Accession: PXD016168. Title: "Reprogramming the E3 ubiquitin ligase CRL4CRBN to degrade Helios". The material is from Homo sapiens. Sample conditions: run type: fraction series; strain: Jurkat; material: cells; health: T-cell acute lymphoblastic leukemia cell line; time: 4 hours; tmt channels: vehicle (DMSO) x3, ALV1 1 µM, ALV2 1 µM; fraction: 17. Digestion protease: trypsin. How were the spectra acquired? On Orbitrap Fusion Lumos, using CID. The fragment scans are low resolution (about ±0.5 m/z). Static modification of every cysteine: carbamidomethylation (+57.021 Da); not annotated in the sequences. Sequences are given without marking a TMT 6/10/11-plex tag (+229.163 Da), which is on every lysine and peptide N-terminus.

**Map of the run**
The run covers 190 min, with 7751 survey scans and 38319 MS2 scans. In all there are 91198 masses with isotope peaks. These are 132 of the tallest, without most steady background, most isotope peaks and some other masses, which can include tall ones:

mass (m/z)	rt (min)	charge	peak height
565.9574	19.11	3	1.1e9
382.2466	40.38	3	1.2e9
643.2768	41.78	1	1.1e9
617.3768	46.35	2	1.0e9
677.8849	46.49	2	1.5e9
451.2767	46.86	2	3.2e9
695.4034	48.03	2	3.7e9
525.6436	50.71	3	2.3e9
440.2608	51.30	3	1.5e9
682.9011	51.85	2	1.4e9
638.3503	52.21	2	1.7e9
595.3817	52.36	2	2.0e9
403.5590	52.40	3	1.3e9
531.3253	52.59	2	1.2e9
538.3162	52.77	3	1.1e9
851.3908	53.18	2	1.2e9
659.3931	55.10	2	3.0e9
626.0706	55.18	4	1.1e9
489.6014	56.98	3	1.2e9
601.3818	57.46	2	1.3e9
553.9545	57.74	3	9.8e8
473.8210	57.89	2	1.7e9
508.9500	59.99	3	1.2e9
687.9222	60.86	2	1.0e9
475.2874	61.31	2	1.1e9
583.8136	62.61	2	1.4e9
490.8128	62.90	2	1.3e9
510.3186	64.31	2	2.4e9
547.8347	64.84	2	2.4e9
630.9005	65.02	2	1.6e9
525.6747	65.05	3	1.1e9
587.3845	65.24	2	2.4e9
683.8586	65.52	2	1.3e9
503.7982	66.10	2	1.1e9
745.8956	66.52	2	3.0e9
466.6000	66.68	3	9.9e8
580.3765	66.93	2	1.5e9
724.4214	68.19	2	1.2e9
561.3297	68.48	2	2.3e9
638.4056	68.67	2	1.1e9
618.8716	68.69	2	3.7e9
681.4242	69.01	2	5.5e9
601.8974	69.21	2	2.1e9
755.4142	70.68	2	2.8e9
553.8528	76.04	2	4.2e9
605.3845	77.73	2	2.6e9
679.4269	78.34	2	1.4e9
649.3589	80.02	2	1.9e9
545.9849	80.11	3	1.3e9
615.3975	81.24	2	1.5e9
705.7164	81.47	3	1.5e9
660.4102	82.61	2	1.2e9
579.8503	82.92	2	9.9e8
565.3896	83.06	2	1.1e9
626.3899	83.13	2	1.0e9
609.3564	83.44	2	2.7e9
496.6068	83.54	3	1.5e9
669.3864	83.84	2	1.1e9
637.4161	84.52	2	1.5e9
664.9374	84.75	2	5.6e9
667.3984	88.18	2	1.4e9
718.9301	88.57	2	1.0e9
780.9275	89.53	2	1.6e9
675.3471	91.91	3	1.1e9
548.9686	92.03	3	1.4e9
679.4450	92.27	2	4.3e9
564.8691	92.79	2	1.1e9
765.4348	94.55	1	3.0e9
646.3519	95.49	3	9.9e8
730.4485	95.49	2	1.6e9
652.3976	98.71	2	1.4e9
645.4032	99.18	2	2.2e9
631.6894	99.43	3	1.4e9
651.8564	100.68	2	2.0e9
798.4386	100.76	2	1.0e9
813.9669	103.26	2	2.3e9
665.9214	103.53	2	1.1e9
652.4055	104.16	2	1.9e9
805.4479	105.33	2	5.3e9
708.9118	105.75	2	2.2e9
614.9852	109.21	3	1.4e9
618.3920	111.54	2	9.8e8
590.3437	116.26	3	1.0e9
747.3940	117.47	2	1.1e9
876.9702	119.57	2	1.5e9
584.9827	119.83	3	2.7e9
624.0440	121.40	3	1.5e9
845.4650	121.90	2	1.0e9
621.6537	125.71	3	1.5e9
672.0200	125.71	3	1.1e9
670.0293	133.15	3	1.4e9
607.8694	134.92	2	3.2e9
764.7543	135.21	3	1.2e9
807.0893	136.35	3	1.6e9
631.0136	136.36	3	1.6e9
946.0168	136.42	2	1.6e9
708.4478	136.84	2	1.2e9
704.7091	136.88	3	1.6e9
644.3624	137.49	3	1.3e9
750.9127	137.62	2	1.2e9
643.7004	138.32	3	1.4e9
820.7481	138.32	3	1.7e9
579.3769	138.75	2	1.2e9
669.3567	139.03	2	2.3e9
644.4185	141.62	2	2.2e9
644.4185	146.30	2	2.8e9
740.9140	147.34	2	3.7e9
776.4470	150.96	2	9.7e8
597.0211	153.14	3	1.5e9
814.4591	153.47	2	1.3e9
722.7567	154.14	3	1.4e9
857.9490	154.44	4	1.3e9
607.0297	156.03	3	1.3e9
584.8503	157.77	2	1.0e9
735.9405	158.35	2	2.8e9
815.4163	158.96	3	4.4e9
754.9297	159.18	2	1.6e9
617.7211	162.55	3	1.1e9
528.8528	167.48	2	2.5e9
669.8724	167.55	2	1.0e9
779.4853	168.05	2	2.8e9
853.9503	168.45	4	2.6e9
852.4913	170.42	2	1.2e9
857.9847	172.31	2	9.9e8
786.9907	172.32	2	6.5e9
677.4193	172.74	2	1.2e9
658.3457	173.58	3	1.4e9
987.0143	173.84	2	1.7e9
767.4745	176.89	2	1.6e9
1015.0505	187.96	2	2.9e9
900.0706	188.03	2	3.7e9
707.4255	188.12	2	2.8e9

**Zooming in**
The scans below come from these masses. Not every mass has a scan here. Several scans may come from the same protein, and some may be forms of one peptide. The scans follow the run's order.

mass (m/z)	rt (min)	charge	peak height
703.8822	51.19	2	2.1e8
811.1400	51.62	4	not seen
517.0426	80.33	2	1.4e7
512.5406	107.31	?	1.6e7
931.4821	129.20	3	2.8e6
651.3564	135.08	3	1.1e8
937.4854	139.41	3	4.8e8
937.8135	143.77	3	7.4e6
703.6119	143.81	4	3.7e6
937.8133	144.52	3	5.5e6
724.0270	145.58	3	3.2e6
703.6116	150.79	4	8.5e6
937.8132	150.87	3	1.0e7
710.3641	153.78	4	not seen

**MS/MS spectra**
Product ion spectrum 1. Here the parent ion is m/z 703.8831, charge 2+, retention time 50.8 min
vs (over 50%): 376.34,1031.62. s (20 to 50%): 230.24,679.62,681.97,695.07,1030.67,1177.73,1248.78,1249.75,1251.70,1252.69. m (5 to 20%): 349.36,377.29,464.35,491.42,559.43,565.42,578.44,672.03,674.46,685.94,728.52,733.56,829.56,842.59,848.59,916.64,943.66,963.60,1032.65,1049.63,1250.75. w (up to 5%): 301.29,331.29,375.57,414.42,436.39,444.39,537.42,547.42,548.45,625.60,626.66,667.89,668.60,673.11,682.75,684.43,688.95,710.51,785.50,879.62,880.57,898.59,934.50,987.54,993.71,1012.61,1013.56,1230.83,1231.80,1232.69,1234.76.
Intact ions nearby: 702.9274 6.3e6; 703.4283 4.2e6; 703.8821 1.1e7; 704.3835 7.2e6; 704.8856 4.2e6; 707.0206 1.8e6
Interpreted peaks: 349.36 a1; 376.34 y1; 436.39 a2; 464.35 b2; 491.42 y2; 537.42 a3; 547.42 b3-H2O; 565.42 b3; 578.44 y3; 679.62 y4; 695.07 prec-H2O²⁺; 710.51 b4-H2O; 728.52 b4; 829.56 b5; 842.59 y5; 898.59 b6-H2O; 916.64 b6; 943.66 y6; 1012.61 y7-H2O; 1030.67 y7; 1031.62 b7; 1032.65 b7 M+1
Rank 1: FSTYTSDK
ID confidence: almost certain
Close rivals: nothing close
Source protein: Zinc finger CCCH domain-containing protein 15 (ZC3H15, Q8WU90)

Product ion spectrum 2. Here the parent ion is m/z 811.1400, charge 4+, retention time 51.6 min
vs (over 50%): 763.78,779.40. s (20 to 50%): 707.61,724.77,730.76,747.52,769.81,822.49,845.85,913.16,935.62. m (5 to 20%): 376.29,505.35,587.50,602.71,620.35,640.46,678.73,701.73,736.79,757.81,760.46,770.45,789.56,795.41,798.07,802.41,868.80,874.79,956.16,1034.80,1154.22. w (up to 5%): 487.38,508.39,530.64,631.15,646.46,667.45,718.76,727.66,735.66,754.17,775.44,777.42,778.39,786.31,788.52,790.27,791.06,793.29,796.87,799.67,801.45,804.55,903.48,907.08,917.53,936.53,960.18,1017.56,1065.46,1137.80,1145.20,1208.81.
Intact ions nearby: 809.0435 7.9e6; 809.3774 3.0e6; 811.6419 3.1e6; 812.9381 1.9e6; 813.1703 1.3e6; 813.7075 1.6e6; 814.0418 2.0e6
Interpreted peaks: 376.29 y1; 487.38 y2-H2O; 505.35 y2; 620.35 y3; 667.45 b9²⁺; 678.73 b15³⁺; 736.79 b17³⁺; 769.81 b18³⁺; 777.42 b5-H2O; 795.41 b5; 804.55 y5-H2O; 822.49 y5; 845.85 b20³⁺; 874.79 b21³⁺; 903.48 b13²⁺; 913.16 b22³⁺; 917.53 y6-H2O; 935.62 y6; 936.53 y6 M+1; 956.16 b23³⁺; 960.18 b14²⁺; 1034.80 y7 or y16²⁺; 1154.22 b18²⁺; 1208.81 y9
Rank 1: CGQGYHQLCHTPHIDSSVIDSDEK
ID confidence: almost certain
Close rivals: nothing close
Source protein: Metal-response element-binding transcription factor 2 (MTF2, Q9Y483)

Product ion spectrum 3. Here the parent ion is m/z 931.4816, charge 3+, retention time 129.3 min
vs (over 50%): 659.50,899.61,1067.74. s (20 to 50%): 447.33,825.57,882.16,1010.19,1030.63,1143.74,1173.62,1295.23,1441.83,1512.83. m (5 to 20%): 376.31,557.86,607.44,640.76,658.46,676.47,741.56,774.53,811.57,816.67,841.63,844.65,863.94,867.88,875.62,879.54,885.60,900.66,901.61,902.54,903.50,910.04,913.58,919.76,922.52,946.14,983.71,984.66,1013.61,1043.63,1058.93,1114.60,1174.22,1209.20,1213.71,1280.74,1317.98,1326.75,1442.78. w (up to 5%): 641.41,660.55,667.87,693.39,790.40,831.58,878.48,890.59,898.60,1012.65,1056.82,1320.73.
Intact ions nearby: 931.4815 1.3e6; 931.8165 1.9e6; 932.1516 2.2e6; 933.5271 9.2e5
Interpreted peaks: 376.31 y1; 447.33 y2; 659.50 y4; 660.55 y4 M+1; 676.47 y10²⁺; 774.53 y5; 790.40 y12²⁺; 816.67 b13-H2O²⁺; 825.57 b13²⁺; 841.63 b5; 875.62 y14²⁺; 882.16 b14²⁺; 885.60 y6-NH3; 902.54 y6; 903.50 y6 M+1; 946.14 b15²⁺; 1010.19 b16²⁺; 1012.65 y7-H2O; 1013.61 y7-NH3; 1030.63 y7; 1043.63 b7; 1058.93 b17-H2O²⁺ or b17-NH3²⁺; 1067.74 b17²⁺; 1114.60 b8; 1143.74 y8; 1173.62 b19²⁺; 1209.20 b20²⁺; 1213.71 b9; 1280.74 y9; 1326.75 b10; 1441.83 b11; 1442.78 b11 M+1; 1512.83 b12
Rank 1: ICD(-18.01)QISDAVLDAHLQQDPDAK
ID confidence: more likely than not
Close rivals: ICDQIS(-18.01)DAVLDAHLQQDPDAK (less likely); ICDQISD(-18.01)AVLDAHLQQDPDAK (less likely)
The peaks do not settle the modification site.
Source protein: S-adenosylmethionine synthase isoform type-2 (MAT2A, P31153)

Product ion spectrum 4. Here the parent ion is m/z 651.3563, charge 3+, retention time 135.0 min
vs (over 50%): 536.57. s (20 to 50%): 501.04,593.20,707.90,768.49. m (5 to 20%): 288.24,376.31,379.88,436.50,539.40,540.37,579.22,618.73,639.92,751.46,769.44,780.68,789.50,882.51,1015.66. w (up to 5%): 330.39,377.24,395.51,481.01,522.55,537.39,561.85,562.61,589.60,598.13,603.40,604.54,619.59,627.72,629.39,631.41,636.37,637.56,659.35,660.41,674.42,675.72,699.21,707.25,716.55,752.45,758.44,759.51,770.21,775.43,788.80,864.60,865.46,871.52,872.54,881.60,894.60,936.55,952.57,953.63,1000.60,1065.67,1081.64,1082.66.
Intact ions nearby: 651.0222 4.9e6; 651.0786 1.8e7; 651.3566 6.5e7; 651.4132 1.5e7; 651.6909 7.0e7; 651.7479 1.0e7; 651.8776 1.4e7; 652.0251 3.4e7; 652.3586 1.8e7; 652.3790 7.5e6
Interpreted peaks: 376.31 y1; 377.24 y1 M+1; 436.50 b5²⁺; 501.04 b6²⁺; 536.57 b7²⁺; 539.40 y2; 540.37 y2 M+1; 593.20 b8²⁺; 636.37 y3-H2O; 637.56 y3-H2O M+1; 659.35 b3; 660.41 b3 M+1; 751.46 y4-NH3; 752.45 y4-NH3 M+1; 758.44 b4; 759.51 b4 M+1; 768.49 y4; 769.44 y4 M+1; 871.52 b5; 881.60 y5; 952.57 y6; 1000.60 b6; 1081.64 y7
Rank 1: YEHVLEALNDYK
ID confidence: almost certain
Close rivals: nothing close
Source protein: Metal-response element-binding transcription factor 2 (MTF2, Q9Y483)

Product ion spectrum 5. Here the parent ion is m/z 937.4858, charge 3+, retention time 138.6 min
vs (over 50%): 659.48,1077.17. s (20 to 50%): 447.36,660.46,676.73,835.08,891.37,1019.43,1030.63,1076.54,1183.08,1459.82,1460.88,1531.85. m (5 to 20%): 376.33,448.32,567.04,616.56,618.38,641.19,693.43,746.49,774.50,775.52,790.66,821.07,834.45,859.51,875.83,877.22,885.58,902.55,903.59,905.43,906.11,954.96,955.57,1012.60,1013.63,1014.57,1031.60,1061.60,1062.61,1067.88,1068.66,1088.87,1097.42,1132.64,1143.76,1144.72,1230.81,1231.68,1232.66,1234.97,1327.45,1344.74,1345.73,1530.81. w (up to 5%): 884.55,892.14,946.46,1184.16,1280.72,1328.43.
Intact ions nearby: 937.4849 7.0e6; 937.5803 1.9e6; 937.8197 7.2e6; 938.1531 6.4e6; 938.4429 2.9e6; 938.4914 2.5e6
Interpreted peaks: 376.33 y1; 447.36 y2; 448.32 y2 M+1; 567.04 b8²⁺; 618.38 b3; 641.19 y9²⁺; 659.48 y4; 660.46 y4 M+1; 676.73 y10²⁺; 746.49 b4; 774.50 y5; 775.52 y5 M+1; 790.66 y12²⁺; 834.45 b13²⁺; 859.51 b5; 875.83 y14²⁺; 884.55 y6-H2O; 885.58 y6-NH3; 891.37 b14²⁺; 902.55 y6; 903.59 y6 M+1; 946.46 b6; 954.96 b15²⁺; 1012.60 y7-H2O; 1013.63 y7-NH3; 1014.57 y7-NH3 M+1; 1019.43 b16²⁺; 1030.63 y7; 1031.60 y7 M+1; 1061.60 b7; 1062.61 b7 M+1; 1076.54 b17²⁺; 1097.42 y18²⁺; 1132.64 b8; 1143.76 y8; 1144.72 y8 M+1; 1231.68 b9; 1232.66 b9 M+1; 1234.97 y20²⁺; 1280.72 y9; 1344.74 b10; 1459.82 b11; 1460.88 b11 M+1; 1530.81 b12; 1531.85 b12 M+1
Rank 1: ICDQISDAVLDAHLQQDPDAK
ID confidence: almost certain
Close rivals: nothing close
Source protein: S-adenosylmethionine synthase isoform type-2 (MAT2A, P31153)

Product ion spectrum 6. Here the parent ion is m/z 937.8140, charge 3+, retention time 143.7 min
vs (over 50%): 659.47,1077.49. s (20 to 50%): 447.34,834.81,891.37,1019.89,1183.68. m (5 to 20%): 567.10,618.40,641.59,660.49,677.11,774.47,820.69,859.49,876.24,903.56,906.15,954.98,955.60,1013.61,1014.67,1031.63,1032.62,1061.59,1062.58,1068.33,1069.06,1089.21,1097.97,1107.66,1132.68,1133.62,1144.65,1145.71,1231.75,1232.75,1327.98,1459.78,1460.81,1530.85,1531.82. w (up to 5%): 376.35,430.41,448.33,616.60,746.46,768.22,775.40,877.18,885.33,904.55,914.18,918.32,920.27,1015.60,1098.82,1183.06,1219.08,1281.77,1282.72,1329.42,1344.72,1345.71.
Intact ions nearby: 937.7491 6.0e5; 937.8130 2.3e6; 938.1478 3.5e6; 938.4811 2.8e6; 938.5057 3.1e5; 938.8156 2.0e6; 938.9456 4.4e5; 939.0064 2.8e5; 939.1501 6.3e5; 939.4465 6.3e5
Relative to scan 5, the neutral mass is about 0.98 Da heavier. The peaks in common include scan 5's b16²⁺, y1, y2, y4, y5, y9²⁺, y10²⁺ and y14²⁺.
Interpreted peaks: 376.35 y1; 447.34 y2; 448.33 y2 M+1; 618.40 b3; 641.59 y9²⁺; 659.47 y4; 660.49 y4 M+1; 677.11 y10²⁺; 746.46 b4; 774.47 y5; 775.40 y5 M+1; 834.81 b13²⁺; 859.49 b5; 876.24 y14²⁺; 891.37 b14²⁺; 903.56 y6; 904.55 y6 M+1; 954.98 b15²⁺; 1013.61 y7-H2O; 1019.89 b16²⁺; 1031.63 y7; 1032.62 y7 M+1; 1061.59 b7; 1062.58 b7 M+1; 1077.49 b17²⁺; 1132.68 b8; 1144.65 y8; 1145.71 y8 M+1; 1183.06 b19²⁺; 1231.75 b9; 1232.75 b9 M+1; 1281.77 y9; 1282.72 y9 M+1; 1344.72 b10; 1345.71 b10 M+1; 1459.78 b11; 1460.81 b11 M+1; 1530.85 b12; 1531.82 b12 M+1
Rank 1: ICDQISDAVLDAHLQQ(+0.98)DPDAK
ID confidence: highly likely
Close rivals: ICDQISDAVLDAHLQ(+0.98)QDPDAK (less likely)
The peaks do not settle the modification site.
Source protein: S-adenosylmethionine synthase isoform type-2 (MAT2A, P31153)

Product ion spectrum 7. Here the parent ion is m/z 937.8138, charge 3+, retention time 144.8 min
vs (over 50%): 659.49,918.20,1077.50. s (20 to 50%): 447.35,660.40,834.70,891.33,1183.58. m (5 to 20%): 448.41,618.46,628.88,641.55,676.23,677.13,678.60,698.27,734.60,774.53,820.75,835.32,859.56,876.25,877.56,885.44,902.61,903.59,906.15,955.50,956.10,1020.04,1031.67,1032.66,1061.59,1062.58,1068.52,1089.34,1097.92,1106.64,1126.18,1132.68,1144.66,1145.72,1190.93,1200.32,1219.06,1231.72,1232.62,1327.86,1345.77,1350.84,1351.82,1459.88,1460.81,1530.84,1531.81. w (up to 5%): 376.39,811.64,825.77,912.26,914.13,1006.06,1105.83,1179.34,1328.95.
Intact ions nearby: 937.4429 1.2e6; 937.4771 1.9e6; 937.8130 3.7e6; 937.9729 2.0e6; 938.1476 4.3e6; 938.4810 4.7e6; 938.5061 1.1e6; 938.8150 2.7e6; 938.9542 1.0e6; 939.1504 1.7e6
Same precursor as scan 6. A modification may sit on another residue here, which would move the fragments between the two sites. Shared peaks include that scan's y1, y2, y4, y5, y7, y8, y10²⁺ and y14²⁺.
Interpreted peaks: 376.39 y1; 447.35 y2; 448.41 y2 M+1; 618.46 b3; 641.55 y9²⁺ or y4-H2O; 659.49 y4; 660.40 y4 M+1; 677.13 y10²⁺; 734.60 y11²⁺; 774.53 y5; 834.70 b13²⁺; 859.56 b5; 876.25 y14²⁺; 891.33 b14²⁺; 902.61 y6; 955.50 b15²⁺; 1031.67 y7; 1032.66 y7 M+1; 1061.59 b7; 1062.58 b7 M+1; 1077.50 b17²⁺; 1097.92 y18²⁺; 1132.68 b8; 1144.66 y8; 1145.72 y8 M+1; 1231.72 b9; 1232.62 b9 M+1; 1327.86 b10-NH3; 1328.95 b10-NH3 M+1; 1459.88 b11; 1530.84 b12; 1531.81 b12 M+1
Rank 1: ICDQISDAVLDAHLQ(+0.98)QDPDAK
ID confidence: highly likely
Close rivals: ICDQISDAVLDAHLQQ(+0.98)DPDAK (less likely)
The peaks do not settle the modification site.
Source protein: S-adenosylmethionine synthase isoform type-2 (MAT2A, P31153)

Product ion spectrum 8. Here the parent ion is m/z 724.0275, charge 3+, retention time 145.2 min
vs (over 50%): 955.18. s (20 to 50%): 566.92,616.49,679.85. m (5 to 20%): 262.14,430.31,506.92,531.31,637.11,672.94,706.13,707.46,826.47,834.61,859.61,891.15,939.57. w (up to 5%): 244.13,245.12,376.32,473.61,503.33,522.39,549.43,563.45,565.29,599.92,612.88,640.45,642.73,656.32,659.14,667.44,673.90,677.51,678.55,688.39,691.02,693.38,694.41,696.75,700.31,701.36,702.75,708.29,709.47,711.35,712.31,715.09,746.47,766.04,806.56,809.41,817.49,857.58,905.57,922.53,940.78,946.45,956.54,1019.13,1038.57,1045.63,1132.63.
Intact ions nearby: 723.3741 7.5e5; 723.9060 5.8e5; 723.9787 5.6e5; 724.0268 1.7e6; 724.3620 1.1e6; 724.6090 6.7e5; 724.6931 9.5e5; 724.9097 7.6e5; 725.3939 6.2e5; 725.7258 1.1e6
Relative to scan 5, this peptide measures about 640.37 Da lighter. Recurring here: scan 5's b4, b5, b8, b8²⁺, b14²⁺, b15²⁺ and b16²⁺. Shifted by that mass: that scan's y6 to 262.14 (y2 here), y9 to 640.45 (y5 here).
Interpreted peaks: 244.13 y2-H2O; 262.14 y2; 566.92 b8²⁺; 612.88 y11²⁺; 616.49 b9²⁺; 640.45 y5; 656.32 y12²⁺; 672.94 b10²⁺; 693.38 y6-H2O; 711.35 y6; 746.47 b4; 766.04 b12²⁺; 809.41 y7-NH3; 826.47 y7; 834.61 y15²⁺ or b13²⁺; 859.61 b5; 891.15 b14²⁺; 922.53 y8-NH3; 939.57 y8; 955.18 b15²⁺; 1019.13 b16²⁺; 1038.57 y9; 1132.63 b8
Rank 1: ICDQISDAVLDAHLQQD
ID confidence: almost certain
Close rivals: nothing close
Source protein: S-adenosylmethionine synthase isoform type-2 (MAT2A, P31153)

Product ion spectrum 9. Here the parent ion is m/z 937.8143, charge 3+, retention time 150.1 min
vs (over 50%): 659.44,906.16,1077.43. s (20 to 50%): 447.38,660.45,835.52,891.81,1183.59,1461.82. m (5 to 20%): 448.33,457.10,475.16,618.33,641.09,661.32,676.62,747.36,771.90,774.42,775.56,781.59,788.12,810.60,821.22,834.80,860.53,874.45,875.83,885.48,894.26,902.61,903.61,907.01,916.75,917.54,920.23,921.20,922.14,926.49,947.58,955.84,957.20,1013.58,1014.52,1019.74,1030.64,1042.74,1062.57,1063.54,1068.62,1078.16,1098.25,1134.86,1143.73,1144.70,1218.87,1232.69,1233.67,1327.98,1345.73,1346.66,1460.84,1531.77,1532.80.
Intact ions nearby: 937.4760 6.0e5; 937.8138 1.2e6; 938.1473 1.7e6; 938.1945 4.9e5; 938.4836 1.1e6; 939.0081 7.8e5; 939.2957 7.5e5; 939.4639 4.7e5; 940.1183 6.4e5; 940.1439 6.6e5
The same precursor as scan 6, but 6 min later. A modification may sit on another residue here, which would move the fragments between the two sites. The peaks in common include that scan's b14²⁺, b16²⁺, b17²⁺, y2, y4, y5, y10²⁺ and y14²⁺.
Interpreted peaks: 447.38 y2; 448.33 y2 M+1; 618.33 b3; 641.09 y9²⁺; 659.44 y4; 660.45 y4 M+1; 676.62 y10²⁺; 747.36 b4; 774.42 y5; 775.56 y5 M+1; 781.59 y12-H2O²⁺; 860.53 b5; 875.83 y14²⁺; 885.48 y6-NH3; 891.81 b14²⁺; 902.61 y6; 947.58 b6; 955.84 b15²⁺; 1013.58 y7-NH3; 1014.52 y7-NH3 M+1; 1019.74 b16²⁺; 1030.64 y7; 1062.57 b7; 1063.54 b7 M+1; 1077.43 b17²⁺; 1143.73 y8; 1144.70 y8 M+1; 1218.87 b20²⁺; 1232.69 b9; 1233.67 b9 M+1; 1345.73 b10; 1460.84 b11; 1531.77 b12; 1532.80 b12 M+1
Rank 1: ICDQ(+0.98)ISDAVLDAHLQQDPDAK
ID confidence: almost certain
Close rivals: nothing close
Source protein: S-adenosylmethionine synthase isoform type-2 (MAT2A, P31153)

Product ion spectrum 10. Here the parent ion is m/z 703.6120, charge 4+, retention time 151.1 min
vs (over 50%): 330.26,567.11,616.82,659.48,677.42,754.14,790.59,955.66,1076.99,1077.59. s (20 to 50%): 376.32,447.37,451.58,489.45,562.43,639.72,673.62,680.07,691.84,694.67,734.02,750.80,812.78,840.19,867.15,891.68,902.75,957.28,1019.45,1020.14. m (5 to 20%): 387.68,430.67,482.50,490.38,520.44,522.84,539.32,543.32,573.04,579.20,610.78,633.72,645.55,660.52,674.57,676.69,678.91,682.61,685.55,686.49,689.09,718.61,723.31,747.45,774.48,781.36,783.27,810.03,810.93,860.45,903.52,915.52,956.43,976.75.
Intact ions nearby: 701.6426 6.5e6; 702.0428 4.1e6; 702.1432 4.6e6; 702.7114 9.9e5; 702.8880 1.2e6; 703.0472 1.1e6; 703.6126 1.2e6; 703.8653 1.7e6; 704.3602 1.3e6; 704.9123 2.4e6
The same neutral mass as scan 7, in a different charge state, but 6 min later. A modification may sit on another residue here, which would move the fragments between the two sites. Recurring here: that scan's b14²⁺, b15²⁺, y1, y2, y4, y5, y6 and y10²⁺.
Interpreted peaks: 330.26 y4²⁺; 376.32 y1; 447.37 y2; 562.43 y3; 659.48 y4; 660.52 y4 M+1; 673.62 b10²⁺; 676.69 y10²⁺; 734.02 y11²⁺; 747.45 b4; 774.48 y5; 790.59 y12²⁺; 840.19 y13²⁺; 860.45 b5; 891.68 b14²⁺; 902.75 y6; 955.66 b15²⁺; 976.75 y16²⁺; 1019.45 b16²⁺; 1076.99 b17²⁺
Rank 1: ICDQ(+0.98)ISDAVLDAHLQQDPDAK
ID confidence: highly likely
Close rivals: nothing close
Source protein: S-adenosylmethionine synthase isoform type-2 (MAT2A, P31153)

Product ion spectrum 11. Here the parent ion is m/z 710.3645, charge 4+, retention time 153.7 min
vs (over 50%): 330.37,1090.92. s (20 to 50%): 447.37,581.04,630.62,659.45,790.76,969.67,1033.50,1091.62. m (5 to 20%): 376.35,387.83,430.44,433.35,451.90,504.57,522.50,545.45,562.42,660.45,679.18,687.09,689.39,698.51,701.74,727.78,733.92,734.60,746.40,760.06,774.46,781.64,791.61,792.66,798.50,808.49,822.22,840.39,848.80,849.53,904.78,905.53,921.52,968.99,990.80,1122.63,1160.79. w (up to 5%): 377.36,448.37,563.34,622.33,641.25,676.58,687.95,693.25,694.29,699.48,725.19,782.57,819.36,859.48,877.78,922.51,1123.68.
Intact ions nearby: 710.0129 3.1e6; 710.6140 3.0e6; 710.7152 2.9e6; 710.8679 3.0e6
Compared with scan 5, this peptide measures about 27.99 Da heavier. The peaks in common include scan 5's b4, b5, y1, y2, y4, y5, y10²⁺ and y12²⁺. Moved by the same mass, divided by the ion's charge: scan 5's b8 to 1160.79, b8²⁺ to 581.04, b13²⁺ to 848.80, b15²⁺ to 968.99, b16²⁺ to 1033.50.
Interpreted peaks: 330.37 y4²⁺; 376.35 y1; 377.36 y1 M+1; 387.83 y5²⁺; 430.44 b5²⁺ or y2-NH3; 447.37 y2; 448.37 y2 M+1; 451.90 y6²⁺; 545.45 y3-NH3 or b7²⁺; 562.42 y3; 563.34 y3 M+1; 581.04 b8²⁺; 630.62 b9²⁺; 659.45 y4; 660.45 y4 M+1; 676.58 y10²⁺; 687.09 b10²⁺; 698.51 y17³⁺; 733.92 y11²⁺; 746.40 b4; 774.46 y5; 790.76 y12²⁺; 840.39 y13²⁺; 848.80 b13²⁺; 859.48 b5; 968.99 b15²⁺; 990.80 y16²⁺; 1033.50 b16²⁺; 1090.92 b17²⁺; 1160.79 b8
Rank 1: ICDQIS(+27.99)DAVLDAHLQQDPDAK
ID confidence: highly likely
Close rivals: nothing close
Source protein: S-adenosylmethionine synthase isoform type-2 (MAT2A, P31153)

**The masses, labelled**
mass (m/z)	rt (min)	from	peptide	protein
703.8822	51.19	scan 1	FSTYTSDK	ZC3H15
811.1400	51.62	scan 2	CGQGYHQLCHTPHIDSSVIDSDEK	MTF2
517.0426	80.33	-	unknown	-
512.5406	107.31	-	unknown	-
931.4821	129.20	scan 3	ICD(-18.01)QISDAVLDAHLQQDPDAK (site uncertain)	MAT2A
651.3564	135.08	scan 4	YEHVLEALNDYK	MTF2
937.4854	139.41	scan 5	ICDQISDAVLDAHLQQDPDAK	MAT2A
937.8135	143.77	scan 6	ICDQISDAVLDAHLQQ(+0.98)DPDAK (site uncertain)	MAT2A
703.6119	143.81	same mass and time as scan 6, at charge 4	ICDQISDAVLDAHLQQ(+0.98)DPDAK (site uncertain)	MAT2A
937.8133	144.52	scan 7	ICDQISDAVLDAHLQ(+0.98)QDPDAK (site uncertain)	MAT2A
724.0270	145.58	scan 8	ICDQISDAVLDAHLQQD	MAT2A
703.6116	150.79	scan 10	ICDQ(+0.98)ISDAVLDAHLQQDPDAK	MAT2A
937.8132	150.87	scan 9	ICDQ(+0.98)ISDAVLDAHLQQDPDAK	MAT2A
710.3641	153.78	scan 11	ICDQIS(+27.99)DAVLDAHLQQDPDAK	MAT2A

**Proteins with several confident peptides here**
- Scans 2 and 4: 2 peptides of Metal-response element-binding transcription factor 2 (MTF2, Q9Y483). These scans cover residues 125-148 and 317-328 of its 593 residues.
- Scans 3, 5, 6, 7, 8, 9, 10 and 11: 2 peptides of S-adenosylmethionine synthase isoform type-2 (MAT2A, P31153). These scans cover residues 33-53 of its 395 residues.